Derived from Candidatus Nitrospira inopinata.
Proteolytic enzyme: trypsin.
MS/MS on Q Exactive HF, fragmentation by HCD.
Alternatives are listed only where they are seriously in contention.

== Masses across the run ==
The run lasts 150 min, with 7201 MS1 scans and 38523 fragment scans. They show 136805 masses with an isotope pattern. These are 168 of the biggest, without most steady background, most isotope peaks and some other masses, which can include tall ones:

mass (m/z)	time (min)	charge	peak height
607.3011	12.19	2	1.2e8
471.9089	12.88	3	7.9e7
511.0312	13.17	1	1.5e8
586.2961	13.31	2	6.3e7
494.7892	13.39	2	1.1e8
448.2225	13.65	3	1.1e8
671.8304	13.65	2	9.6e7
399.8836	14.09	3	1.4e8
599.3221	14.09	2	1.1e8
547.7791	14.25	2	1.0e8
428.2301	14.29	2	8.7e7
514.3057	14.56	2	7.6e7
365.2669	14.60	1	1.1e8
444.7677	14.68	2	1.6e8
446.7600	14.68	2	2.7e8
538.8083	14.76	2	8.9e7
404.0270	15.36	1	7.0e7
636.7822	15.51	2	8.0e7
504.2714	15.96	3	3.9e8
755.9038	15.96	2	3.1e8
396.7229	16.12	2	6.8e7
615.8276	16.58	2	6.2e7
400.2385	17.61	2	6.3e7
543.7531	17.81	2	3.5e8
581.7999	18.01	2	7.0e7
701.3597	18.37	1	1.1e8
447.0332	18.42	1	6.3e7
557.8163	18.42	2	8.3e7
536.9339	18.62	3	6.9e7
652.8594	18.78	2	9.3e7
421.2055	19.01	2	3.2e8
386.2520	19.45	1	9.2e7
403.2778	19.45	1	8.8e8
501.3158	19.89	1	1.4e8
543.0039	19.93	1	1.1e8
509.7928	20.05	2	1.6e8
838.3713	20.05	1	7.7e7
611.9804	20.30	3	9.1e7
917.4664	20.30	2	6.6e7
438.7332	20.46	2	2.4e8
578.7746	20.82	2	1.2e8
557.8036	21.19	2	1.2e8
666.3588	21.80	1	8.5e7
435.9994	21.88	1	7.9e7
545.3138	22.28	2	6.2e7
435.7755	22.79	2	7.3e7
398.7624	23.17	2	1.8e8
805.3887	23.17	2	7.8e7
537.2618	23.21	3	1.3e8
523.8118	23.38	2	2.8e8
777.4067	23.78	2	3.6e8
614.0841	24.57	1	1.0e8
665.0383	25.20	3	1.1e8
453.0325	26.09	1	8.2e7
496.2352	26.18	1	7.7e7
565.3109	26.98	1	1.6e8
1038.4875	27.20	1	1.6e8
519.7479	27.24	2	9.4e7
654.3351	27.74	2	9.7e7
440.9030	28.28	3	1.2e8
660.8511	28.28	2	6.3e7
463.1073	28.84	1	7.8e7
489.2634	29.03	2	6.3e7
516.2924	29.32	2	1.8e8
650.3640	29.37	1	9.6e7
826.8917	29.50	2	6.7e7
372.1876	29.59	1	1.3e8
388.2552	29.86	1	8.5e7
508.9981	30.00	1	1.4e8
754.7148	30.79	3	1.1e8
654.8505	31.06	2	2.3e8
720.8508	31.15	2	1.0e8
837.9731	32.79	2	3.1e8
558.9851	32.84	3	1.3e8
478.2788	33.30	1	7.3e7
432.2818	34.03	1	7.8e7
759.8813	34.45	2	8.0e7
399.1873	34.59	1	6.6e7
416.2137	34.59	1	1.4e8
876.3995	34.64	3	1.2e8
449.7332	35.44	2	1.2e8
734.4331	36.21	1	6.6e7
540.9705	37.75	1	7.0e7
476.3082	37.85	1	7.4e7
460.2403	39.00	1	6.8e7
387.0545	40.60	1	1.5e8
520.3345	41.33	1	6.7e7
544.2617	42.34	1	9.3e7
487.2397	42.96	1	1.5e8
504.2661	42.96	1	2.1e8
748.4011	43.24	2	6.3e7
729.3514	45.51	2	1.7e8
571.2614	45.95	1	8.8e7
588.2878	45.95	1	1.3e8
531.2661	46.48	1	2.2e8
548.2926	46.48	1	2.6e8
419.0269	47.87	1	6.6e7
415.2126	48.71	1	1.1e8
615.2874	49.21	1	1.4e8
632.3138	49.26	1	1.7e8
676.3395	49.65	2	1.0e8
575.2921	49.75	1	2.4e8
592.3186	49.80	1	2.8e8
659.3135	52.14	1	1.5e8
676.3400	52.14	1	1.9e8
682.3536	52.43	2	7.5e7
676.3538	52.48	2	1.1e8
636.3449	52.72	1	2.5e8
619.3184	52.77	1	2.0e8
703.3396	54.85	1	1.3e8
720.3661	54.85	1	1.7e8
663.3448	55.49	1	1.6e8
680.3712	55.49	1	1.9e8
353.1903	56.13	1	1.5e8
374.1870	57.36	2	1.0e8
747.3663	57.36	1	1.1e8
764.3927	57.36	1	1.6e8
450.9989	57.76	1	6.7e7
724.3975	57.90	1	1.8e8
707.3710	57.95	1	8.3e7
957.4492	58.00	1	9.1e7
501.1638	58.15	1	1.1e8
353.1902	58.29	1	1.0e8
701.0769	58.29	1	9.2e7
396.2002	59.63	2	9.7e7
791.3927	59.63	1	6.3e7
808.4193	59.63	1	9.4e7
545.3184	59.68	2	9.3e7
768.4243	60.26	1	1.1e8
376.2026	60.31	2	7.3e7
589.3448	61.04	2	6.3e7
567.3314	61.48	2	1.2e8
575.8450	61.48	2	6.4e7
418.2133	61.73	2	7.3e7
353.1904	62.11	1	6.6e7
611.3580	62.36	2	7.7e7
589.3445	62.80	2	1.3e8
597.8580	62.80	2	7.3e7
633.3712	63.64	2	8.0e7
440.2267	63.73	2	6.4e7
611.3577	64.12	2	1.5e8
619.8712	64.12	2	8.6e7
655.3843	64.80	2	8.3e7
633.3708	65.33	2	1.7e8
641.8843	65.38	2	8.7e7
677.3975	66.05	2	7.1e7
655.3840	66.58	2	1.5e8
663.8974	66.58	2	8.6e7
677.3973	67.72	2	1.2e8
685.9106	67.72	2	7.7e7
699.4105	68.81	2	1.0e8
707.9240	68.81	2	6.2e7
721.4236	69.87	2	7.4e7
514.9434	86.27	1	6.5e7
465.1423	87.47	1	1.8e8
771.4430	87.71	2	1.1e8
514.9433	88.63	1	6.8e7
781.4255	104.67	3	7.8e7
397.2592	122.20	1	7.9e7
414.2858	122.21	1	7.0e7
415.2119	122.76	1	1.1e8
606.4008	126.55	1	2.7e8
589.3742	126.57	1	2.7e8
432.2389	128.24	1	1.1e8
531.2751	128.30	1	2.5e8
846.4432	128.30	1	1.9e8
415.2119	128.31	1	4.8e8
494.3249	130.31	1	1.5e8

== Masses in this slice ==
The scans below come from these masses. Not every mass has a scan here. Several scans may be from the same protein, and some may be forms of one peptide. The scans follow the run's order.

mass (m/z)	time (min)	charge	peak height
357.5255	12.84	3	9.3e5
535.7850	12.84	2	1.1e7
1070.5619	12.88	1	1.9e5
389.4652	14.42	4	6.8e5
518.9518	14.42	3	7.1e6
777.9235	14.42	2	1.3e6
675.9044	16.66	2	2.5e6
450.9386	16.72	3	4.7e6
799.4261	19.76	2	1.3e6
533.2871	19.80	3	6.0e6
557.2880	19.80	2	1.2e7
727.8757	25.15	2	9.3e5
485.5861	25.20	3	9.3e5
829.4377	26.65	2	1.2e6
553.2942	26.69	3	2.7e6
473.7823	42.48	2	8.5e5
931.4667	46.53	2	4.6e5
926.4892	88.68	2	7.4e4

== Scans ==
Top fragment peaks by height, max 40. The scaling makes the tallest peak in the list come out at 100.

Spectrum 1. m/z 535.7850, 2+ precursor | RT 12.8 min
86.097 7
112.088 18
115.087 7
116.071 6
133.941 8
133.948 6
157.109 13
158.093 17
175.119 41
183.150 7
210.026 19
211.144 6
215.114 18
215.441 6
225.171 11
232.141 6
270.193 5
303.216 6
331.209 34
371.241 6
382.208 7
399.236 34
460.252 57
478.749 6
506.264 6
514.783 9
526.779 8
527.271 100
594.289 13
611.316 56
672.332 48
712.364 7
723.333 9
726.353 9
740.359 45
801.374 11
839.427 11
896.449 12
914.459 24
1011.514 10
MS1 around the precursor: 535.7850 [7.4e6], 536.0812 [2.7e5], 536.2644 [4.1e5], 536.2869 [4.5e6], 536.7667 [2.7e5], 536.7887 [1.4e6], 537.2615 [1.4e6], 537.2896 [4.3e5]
Interpretation: RLEPDEVGR
How sure: secure, 99%
What each peak is: 86.097 -> L/I immonium; 112.088 -> R-NH3 immonium; 157.109 -> y1-H2O+; 158.093 -> y1-NH3+; 175.119 -> y1+; 215.114 -> y2-NH3+; 232.141 -> y2+; 270.193 -> b2+; 331.209 -> y3+; 371.241 -> a3+; 382.208 -> b3-NH3+; 399.236 -> b3+; 460.252 -> y4+; 526.779 -> parent-H2O++; 527.271 -> parent-NH3++; 594.289 -> b5-NH3+; 611.316 -> b5+; 672.332 -> y6+; 712.364 -> a6+; 723.333 -> b6-NH3+; 740.359 -> b6+; 801.374 -> y7+; 839.427 -> b7+; 896.449 -> b8+; 914.459 -> y8+

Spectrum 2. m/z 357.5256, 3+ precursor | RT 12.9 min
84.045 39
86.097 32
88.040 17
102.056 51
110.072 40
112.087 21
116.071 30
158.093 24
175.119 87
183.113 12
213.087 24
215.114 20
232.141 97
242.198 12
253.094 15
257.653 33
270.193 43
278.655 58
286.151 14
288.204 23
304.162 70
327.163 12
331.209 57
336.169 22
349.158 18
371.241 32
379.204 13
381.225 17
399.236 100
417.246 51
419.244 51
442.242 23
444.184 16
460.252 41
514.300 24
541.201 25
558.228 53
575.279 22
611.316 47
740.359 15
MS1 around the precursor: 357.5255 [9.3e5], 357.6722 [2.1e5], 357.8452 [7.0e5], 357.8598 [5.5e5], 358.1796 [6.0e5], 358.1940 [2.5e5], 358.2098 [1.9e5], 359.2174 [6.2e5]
Same neutral mass as scan 1, at another charge and at about the same time. The peaks in common include that scan's b2+, b3+, b5+, b6+, y1+, y2+, y3+ and y4+.
Interpretation: RLEPDEVGR
How sure: secure, 99%
What each peak is: 84.045 -> E-H2O immonium; 86.097 -> L/I immonium; 88.040 -> D immonium; 102.056 -> E immonium; 112.087 -> R-NH3 immonium; 158.093 -> y1-NH3+; 175.119 -> y1+; 213.087 -> internal PD; 215.114 -> y2-NH3+; 232.141 -> y2+; 242.198 -> a2+; 270.193 -> b2+; 331.209 -> y3+; 371.241 -> a3+; 381.225 -> b3-H2O+; 399.236 -> b3+; 442.242 -> y4-H2O+; 460.252 -> y4+; 575.279 -> y5+; 611.316 -> b5+; 740.359 -> b6+
Likely interfering peptide: DGRDNPLER (3+, m/z 357.85): 304.162 -> y2+; 417.246 -> y3+; 444.184 -> b4+; 514.300 -> y4+; 558.228 -> b5+

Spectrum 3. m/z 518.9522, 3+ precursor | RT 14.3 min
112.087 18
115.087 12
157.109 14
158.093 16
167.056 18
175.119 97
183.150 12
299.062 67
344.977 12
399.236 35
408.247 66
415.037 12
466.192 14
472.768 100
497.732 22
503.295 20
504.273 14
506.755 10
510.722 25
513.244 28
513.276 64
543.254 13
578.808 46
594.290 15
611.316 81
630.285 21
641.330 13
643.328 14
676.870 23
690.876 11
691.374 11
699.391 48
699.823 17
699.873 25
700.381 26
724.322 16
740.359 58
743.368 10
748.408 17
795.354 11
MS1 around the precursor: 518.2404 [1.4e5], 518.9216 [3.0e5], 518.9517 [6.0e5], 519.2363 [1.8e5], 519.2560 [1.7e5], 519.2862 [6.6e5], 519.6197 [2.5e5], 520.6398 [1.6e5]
Compared with scan 1, this peptide measures about 484.28 Da heavier. The peaks in common include that scan's b3+, b5+, b6+ and y1+.
Interpretation: RLEPDEVGRQTVR
How sure: secure, 99%
What each peak is: 112.087 -> R-NH3 immonium; 157.109 -> y1-H2O+; 158.093 -> y1-NH3+; 175.119 -> y1+; 399.236 -> b3+; 408.247 -> y7++; 472.768 -> y8++; 503.295 -> y4+; 513.276 -> parent-NH3+++; 578.808 -> y10++; 594.290 -> b5-NH3+; 611.316 -> b5+; 641.330 -> b11++; 643.328 -> y11++; 699.391 -> y6-NH3+; 699.873 -> y12++; 700.381 -> y12++ iso1; 740.359 -> b6+

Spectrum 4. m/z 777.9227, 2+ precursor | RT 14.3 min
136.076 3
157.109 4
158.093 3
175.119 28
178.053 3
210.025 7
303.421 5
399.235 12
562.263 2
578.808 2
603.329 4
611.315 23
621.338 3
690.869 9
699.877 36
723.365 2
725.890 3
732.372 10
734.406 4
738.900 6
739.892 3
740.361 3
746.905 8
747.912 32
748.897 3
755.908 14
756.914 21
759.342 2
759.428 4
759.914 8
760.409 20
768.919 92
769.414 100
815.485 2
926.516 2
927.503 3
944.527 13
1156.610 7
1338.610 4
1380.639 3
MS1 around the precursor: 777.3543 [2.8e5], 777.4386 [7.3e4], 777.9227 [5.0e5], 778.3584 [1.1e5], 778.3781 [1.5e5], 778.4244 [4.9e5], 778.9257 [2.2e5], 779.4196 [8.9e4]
Same neutral mass as scan 3, at another charge and at about the same time. The peaks in common include scan 3's b3+, b5+, b6+, y1+, y10++ and y12++.
Interpretation: RLEPDEVGRQTVR
How sure: probable, 90%
What each peak is: 157.109 -> y1-H2O+; 158.093 -> y1-NH3+; 175.119 -> y1+; 399.235 -> b3+; 578.808 -> y10++; 611.315 -> b5+; 690.869 -> b12++; 699.877 -> y12++; 740.361 -> b6+; 768.919 -> parent-H2O++; 769.414 -> parent-NH3++; 815.485 -> y7+; 926.516 -> y8-H2O+; 927.503 -> y8-NH3+; 944.527 -> y8+; 1156.610 -> y10+

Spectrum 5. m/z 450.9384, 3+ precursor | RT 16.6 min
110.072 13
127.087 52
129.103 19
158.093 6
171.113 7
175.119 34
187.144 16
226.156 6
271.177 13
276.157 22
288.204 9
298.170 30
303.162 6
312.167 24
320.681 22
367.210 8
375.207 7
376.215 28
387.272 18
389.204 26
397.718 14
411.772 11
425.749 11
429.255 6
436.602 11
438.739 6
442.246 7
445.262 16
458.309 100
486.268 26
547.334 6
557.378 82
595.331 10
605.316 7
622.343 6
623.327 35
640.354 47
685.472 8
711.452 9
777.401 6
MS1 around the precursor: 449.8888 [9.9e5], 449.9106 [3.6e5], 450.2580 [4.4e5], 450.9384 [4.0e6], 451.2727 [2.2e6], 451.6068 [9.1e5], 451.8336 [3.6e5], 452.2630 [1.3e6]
Interpretation: TLRDHK[+43.0058]VAVLR
How sure: probable, 90%
What each peak is: 110.072 -> H immonium; 158.093 -> y1-NH3+; 171.113 -> internal VA; 175.119 -> y1+; 187.144 -> a2+; 271.177 -> y2-NH3+; 288.204 -> y2+; 303.162 -> b5-H2O++; 312.167 -> b5++; 387.272 -> y3+; 389.204 -> b6-NH3++; 397.718 -> b6++; 438.739 -> b7-NH3++; 445.262 -> parent-NH3+++; 458.309 -> y4+; 486.268 -> b4+; 557.378 -> y5+; 595.331 -> a5+; 605.316 -> b5-H2O+; 623.327 -> b5+; 711.452 -> y6-NH3+; 777.401 -> b6-NH3+

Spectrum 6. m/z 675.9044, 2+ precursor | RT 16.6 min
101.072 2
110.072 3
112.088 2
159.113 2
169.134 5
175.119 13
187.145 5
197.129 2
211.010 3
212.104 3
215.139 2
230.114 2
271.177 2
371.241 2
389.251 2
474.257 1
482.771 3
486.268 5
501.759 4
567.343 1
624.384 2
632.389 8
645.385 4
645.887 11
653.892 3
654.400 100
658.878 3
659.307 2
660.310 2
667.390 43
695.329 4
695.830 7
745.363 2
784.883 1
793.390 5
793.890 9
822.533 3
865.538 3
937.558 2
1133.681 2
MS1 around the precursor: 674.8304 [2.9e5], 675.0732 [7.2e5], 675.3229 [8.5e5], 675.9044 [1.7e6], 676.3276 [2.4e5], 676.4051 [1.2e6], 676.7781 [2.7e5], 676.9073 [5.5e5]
Interpretation: TLRDHK[+43.0058]VAVLR
How sure: favoured, 65%
What each peak is: 110.072 -> H immonium; 112.088 -> R-NH3 immonium; 175.119 -> y1+; 187.145 -> a2+; 197.129 -> b2-H2O+; 215.139 -> b2+; 271.177 -> y2-NH3+; 371.241 -> b3+; 474.257 -> b8-NH3++; 482.771 -> b8++; 486.268 -> b4+; 667.390 -> parent-NH3++; 865.538 -> y7+

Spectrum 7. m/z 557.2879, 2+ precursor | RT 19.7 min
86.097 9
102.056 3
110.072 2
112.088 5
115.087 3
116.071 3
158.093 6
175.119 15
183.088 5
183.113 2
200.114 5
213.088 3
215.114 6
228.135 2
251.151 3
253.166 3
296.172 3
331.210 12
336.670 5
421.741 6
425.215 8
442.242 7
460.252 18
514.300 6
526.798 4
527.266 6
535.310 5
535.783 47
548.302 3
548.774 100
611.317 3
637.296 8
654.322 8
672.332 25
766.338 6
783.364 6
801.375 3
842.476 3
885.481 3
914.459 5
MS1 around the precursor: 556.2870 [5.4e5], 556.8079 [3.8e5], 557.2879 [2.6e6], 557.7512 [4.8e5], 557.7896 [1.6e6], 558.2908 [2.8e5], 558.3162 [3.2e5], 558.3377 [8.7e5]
Relative to scan 1, this peptide measures about 43.01 Da heavier. The peaks in common include that scan's y1+, y3+, y4+, y6+, y7+ and y8+. Moved by the same mass: scan 1's b3+ to 442.242, b5+ to 654.322, b6+ to 783.364.
Interpretation: [+43.0058]-RLEPDEVGR
How sure: probable, 90%
What each peak is: 86.097 -> L/I immonium; 102.056 -> E immonium; 112.088 -> R-NH3 immonium; 158.093 -> y1-NH3+; 175.119 -> y1+; 200.114 -> b1+; 213.088 -> internal PD; 215.114 -> y2-NH3+; 296.172 -> b2-NH3+; 331.210 -> y3+; 336.670 -> y6++; 425.215 -> b3-NH3+; 442.242 -> b3+; 460.252 -> y4+; 548.774 -> parent-NH3++; 637.296 -> b5-NH3+; 654.322 -> b5+; 672.332 -> y6+; 766.338 -> b6-NH3+; 783.364 -> b6+; 801.375 -> y7+; 914.459 -> y8+

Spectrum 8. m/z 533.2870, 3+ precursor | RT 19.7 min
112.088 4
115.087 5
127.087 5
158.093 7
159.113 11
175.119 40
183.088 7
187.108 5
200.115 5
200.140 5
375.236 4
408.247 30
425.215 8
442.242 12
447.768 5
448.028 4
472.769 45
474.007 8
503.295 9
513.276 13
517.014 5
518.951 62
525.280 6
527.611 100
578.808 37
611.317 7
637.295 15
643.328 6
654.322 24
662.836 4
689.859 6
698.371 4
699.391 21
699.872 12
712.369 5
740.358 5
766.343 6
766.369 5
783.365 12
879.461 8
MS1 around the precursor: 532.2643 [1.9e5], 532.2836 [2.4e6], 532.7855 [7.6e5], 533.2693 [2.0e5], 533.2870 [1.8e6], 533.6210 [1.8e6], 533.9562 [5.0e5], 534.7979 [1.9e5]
Relative to scan 3, this peptide measures about 43.00 Da heavier. The peaks in common include scan 3's y1+, y4+, y7++, y8++, y10++, y11++ and y12++. Moved by the same mass, divided by the ion's charge: that scan's b3+ to 442.242, b5+ to 654.322, b6+ to 783.365, b11++ to 662.836.
Interpretation: [+43.0058]-RLEPDEVGRQTVR
How sure: probable, 90%
What each peak is: 112.088 -> R-NH3 immonium; 158.093 -> y1-NH3+; 175.119 -> y1+; 200.115 -> b1+; 375.236 -> y3+; 408.247 -> y7++; 425.215 -> b3-NH3+; 442.242 -> b3+; 472.769 -> y8++; 503.295 -> y4+; 527.611 -> parent-NH3+++; 578.808 -> y10++; 637.295 -> b5-NH3+; 643.328 -> y11++; 654.322 -> b5+; 662.836 -> b11++; 699.391 -> y6-NH3+; 699.872 -> y12++; 712.369 -> b12++; 766.343 -> b6-NH3+; 783.365 -> b6+

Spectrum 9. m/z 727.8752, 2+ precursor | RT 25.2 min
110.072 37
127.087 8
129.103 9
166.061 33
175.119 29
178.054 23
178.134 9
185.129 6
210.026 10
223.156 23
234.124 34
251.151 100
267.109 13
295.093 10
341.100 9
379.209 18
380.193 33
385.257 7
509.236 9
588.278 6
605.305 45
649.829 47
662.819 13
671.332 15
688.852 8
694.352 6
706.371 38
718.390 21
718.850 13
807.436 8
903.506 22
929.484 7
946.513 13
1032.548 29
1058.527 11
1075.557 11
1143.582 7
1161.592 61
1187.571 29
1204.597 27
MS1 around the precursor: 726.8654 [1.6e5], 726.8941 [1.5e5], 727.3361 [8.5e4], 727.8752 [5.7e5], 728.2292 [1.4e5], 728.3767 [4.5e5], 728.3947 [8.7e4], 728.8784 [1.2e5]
Interpretation: LHEEGK[+43.0058]LPEGFR
How sure: probable, 90%
What each peak is: 110.072 -> H immonium; 175.119 -> y1+; 223.156 -> a2+; 251.151 -> b2+; 267.109 -> internal HE; 379.209 -> y3+; 380.193 -> b3+; 509.236 -> b4+; 588.278 -> y5-NH3+; 605.305 -> y5+; 662.819 -> y11-NH3++; 671.332 -> y11++; 718.390 -> y6+; 929.484 -> b8-H2O+; 946.513 -> y8+; 1058.527 -> b9-H2O+; 1075.557 -> y9+; 1187.571 -> y10-NH3+; 1204.597 -> y10+

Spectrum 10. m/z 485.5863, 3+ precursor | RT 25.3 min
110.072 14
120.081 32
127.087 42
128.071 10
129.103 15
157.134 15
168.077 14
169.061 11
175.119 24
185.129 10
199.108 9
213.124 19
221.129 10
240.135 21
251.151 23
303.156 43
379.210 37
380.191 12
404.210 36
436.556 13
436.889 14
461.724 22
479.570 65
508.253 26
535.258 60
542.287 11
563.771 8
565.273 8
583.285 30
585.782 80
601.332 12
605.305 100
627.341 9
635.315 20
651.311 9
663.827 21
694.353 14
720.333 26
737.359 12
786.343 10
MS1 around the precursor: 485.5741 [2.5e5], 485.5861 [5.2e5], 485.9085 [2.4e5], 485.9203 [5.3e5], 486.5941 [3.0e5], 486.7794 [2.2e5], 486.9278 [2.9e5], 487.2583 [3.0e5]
Interpretation: no peptide assigned

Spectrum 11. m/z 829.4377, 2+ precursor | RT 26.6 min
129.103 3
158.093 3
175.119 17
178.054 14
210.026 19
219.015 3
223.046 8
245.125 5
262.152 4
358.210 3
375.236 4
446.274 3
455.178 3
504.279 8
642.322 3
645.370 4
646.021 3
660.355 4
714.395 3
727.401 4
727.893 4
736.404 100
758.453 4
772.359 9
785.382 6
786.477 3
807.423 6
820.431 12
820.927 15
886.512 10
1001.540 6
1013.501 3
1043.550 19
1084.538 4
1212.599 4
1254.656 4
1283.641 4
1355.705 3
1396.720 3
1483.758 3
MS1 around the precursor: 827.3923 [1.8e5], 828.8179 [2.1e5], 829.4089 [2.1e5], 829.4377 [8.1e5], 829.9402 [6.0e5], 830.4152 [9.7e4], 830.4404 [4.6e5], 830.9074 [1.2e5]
Interpretation: ADVTNRDQLAQALSR
How sure: secure, 99%
What each peak is: 158.093 -> y1-NH3+; 175.119 -> y1+; 245.125 -> y2-NH3+; 262.152 -> y2+; 358.210 -> y3-NH3+; 375.236 -> y3+; 446.274 -> y4+; 642.322 -> b12++; 645.370 -> y6+; 727.401 -> y13-H2O++; 727.893 -> y13-NH3++; 736.404 -> y13++; 758.453 -> y7+; 772.359 -> b7+; 820.431 -> parent-H2O++; 820.927 -> parent-NH3++; 886.512 -> y8+; 1001.540 -> y9+; 1013.501 -> b9+; 1084.538 -> b10+; 1212.599 -> b11+; 1254.656 -> y11-NH3+; 1283.641 -> b12+; 1355.705 -> y12-NH3+; 1396.720 -> b13+; 1483.758 -> b14+

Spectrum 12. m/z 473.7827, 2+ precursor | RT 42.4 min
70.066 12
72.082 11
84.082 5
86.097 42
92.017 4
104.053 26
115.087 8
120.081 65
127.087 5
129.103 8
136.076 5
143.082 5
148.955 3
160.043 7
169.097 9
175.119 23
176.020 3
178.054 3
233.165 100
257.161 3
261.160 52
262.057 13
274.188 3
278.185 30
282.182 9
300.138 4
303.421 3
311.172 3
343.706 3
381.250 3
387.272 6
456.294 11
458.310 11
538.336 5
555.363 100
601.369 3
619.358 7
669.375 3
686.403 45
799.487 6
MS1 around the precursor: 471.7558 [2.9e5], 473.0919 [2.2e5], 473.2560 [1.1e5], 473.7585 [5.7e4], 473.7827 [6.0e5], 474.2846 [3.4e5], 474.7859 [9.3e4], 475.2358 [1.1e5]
Interpretation: FLMPAIVR
How sure: secure, 99%
What each peak is: 70.066 -> P immonium; 72.082 -> V immonium; 86.097 -> L/I immonium; 104.053 -> M immonium; 120.081 -> F immonium; 169.097 -> internal PA; 175.119 -> y1+; 233.165 -> a2+; 257.161 -> y2-NH3+; 261.160 -> b2+; 274.188 -> y2+; 278.185 -> y5++; 282.182 -> internal PAI; 300.138 -> internal MPA; 343.706 -> y6++; 381.250 -> internal PAIV; 387.272 -> y3+; 458.310 -> y4+; 538.336 -> y5-NH3+; 555.363 -> y5+; 669.375 -> y6-NH3+; 686.403 -> y6+; 799.487 -> y7+

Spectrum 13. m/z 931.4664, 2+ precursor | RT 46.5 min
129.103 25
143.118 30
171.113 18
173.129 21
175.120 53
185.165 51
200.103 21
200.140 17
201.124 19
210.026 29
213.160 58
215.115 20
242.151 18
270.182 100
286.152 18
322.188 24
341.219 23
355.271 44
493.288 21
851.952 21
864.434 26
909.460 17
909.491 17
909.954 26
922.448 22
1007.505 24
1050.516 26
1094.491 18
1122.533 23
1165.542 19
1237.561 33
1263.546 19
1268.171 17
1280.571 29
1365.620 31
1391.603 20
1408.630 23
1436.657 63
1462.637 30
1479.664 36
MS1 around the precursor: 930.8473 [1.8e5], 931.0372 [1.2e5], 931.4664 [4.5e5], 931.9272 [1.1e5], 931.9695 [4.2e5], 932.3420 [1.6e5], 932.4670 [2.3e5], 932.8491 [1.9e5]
Interpretation: VLGIAQDDWNQEK[+43.0058]FR
How sure: probable, 90%
What each peak is: 143.118 -> internal LG-CO; 171.113 -> internal LG; 175.120 -> y1+; 185.165 -> a2+; 200.103 -> internal AQ; 213.160 -> b2+; 242.151 -> internal GIA; 270.182 -> b3+; 322.188 -> y2+; 493.288 -> y3+; 864.434 -> y6+; 1050.516 -> y7+; 1165.542 -> y8+; 1263.546 -> y9-NH3+; 1280.571 -> y9+; 1391.603 -> y10-NH3+; 1408.630 -> y10+; 1462.637 -> y11-NH3+; 1479.664 -> y11+

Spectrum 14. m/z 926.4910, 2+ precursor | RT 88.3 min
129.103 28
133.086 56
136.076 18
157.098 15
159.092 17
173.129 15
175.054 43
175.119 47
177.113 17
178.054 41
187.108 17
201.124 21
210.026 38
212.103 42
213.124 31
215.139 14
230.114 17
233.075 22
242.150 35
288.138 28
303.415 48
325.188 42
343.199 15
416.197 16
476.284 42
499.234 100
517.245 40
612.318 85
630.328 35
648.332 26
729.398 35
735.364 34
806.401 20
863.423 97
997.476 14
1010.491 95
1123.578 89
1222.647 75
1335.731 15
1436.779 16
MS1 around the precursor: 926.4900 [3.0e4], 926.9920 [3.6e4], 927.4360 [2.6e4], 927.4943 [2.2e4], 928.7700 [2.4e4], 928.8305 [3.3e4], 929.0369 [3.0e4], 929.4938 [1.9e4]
Interpretation: [+43.0058]-MIQTLVIFGASGDLTSR
How sure: probable, 90%
What each peak is: 175.054 -> b1+; 175.119 -> y1+; 212.103 -> internal QT-H2O; 215.139 -> internal TL; 230.114 -> internal QT; 242.150 -> internal IQ; 288.138 -> b2+; 325.188 -> internal IQT-H2O; 343.199 -> internal IQT; 416.197 -> b3+; 476.284 -> y4+; 499.234 -> b4-H2O+; 517.245 -> b4+; 612.318 -> b5-H2O+; 630.328 -> b5+; 648.332 -> y6+; 729.398 -> b6+; 735.364 -> y7+; 806.401 -> y8+; 863.423 -> y9+; 1010.491 -> y10+; 1123.578 -> y11+; 1222.647 -> y12+; 1335.731 -> y13+; 1436.779 -> y14+

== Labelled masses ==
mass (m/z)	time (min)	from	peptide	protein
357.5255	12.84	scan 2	RLEPDEVGR	zwf
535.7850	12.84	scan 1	RLEPDEVGR	zwf
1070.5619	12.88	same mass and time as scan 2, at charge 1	RLEPDEVGR	zwf
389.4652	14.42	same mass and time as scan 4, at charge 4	RLEPDEVGRQTVR	zwf
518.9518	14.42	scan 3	RLEPDEVGRQTVR	zwf
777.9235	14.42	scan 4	RLEPDEVGRQTVR	zwf
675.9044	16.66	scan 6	TLRDHK[+43.0058]VAVLR (uncertain)	zwf, if the peptide is right
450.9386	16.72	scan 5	TLRDHK[+43.0058]VAVLR	zwf
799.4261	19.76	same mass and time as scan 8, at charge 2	[+43.0058]-RLEPDEVGRQTVR	zwf
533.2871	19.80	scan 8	[+43.0058]-RLEPDEVGRQTVR	zwf
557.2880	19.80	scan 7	[+43.0058]-RLEPDEVGR	zwf
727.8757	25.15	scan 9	LHEEGK[+43.0058]LPEGFR	zwf
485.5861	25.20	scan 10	unknown	-
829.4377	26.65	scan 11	ADVTNRDQLAQALSR	zwf
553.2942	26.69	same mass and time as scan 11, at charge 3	ADVTNRDQLAQALSR	zwf
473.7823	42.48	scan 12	FLMPAIVR	zwf
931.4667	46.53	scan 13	VLGIAQDDWNQEK[+43.0058]FR	zwf
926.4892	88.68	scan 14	[+43.0058]-MIQTLVIFGASGDLTSR	zwf

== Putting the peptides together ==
- Scans 1, 2, 3, 4, 5, 7, 8, 9, 11, 12, 13 and 14: 8 peptides of Glucose-6-phosphate 1-dehydrogenase (zwf, A0A0S4KR21, Candidatus Nitrospira). These scans cover residues 1-52, 83-97, 247-257 and 261-273 of its 455 residues. Scan 6 may belong here too.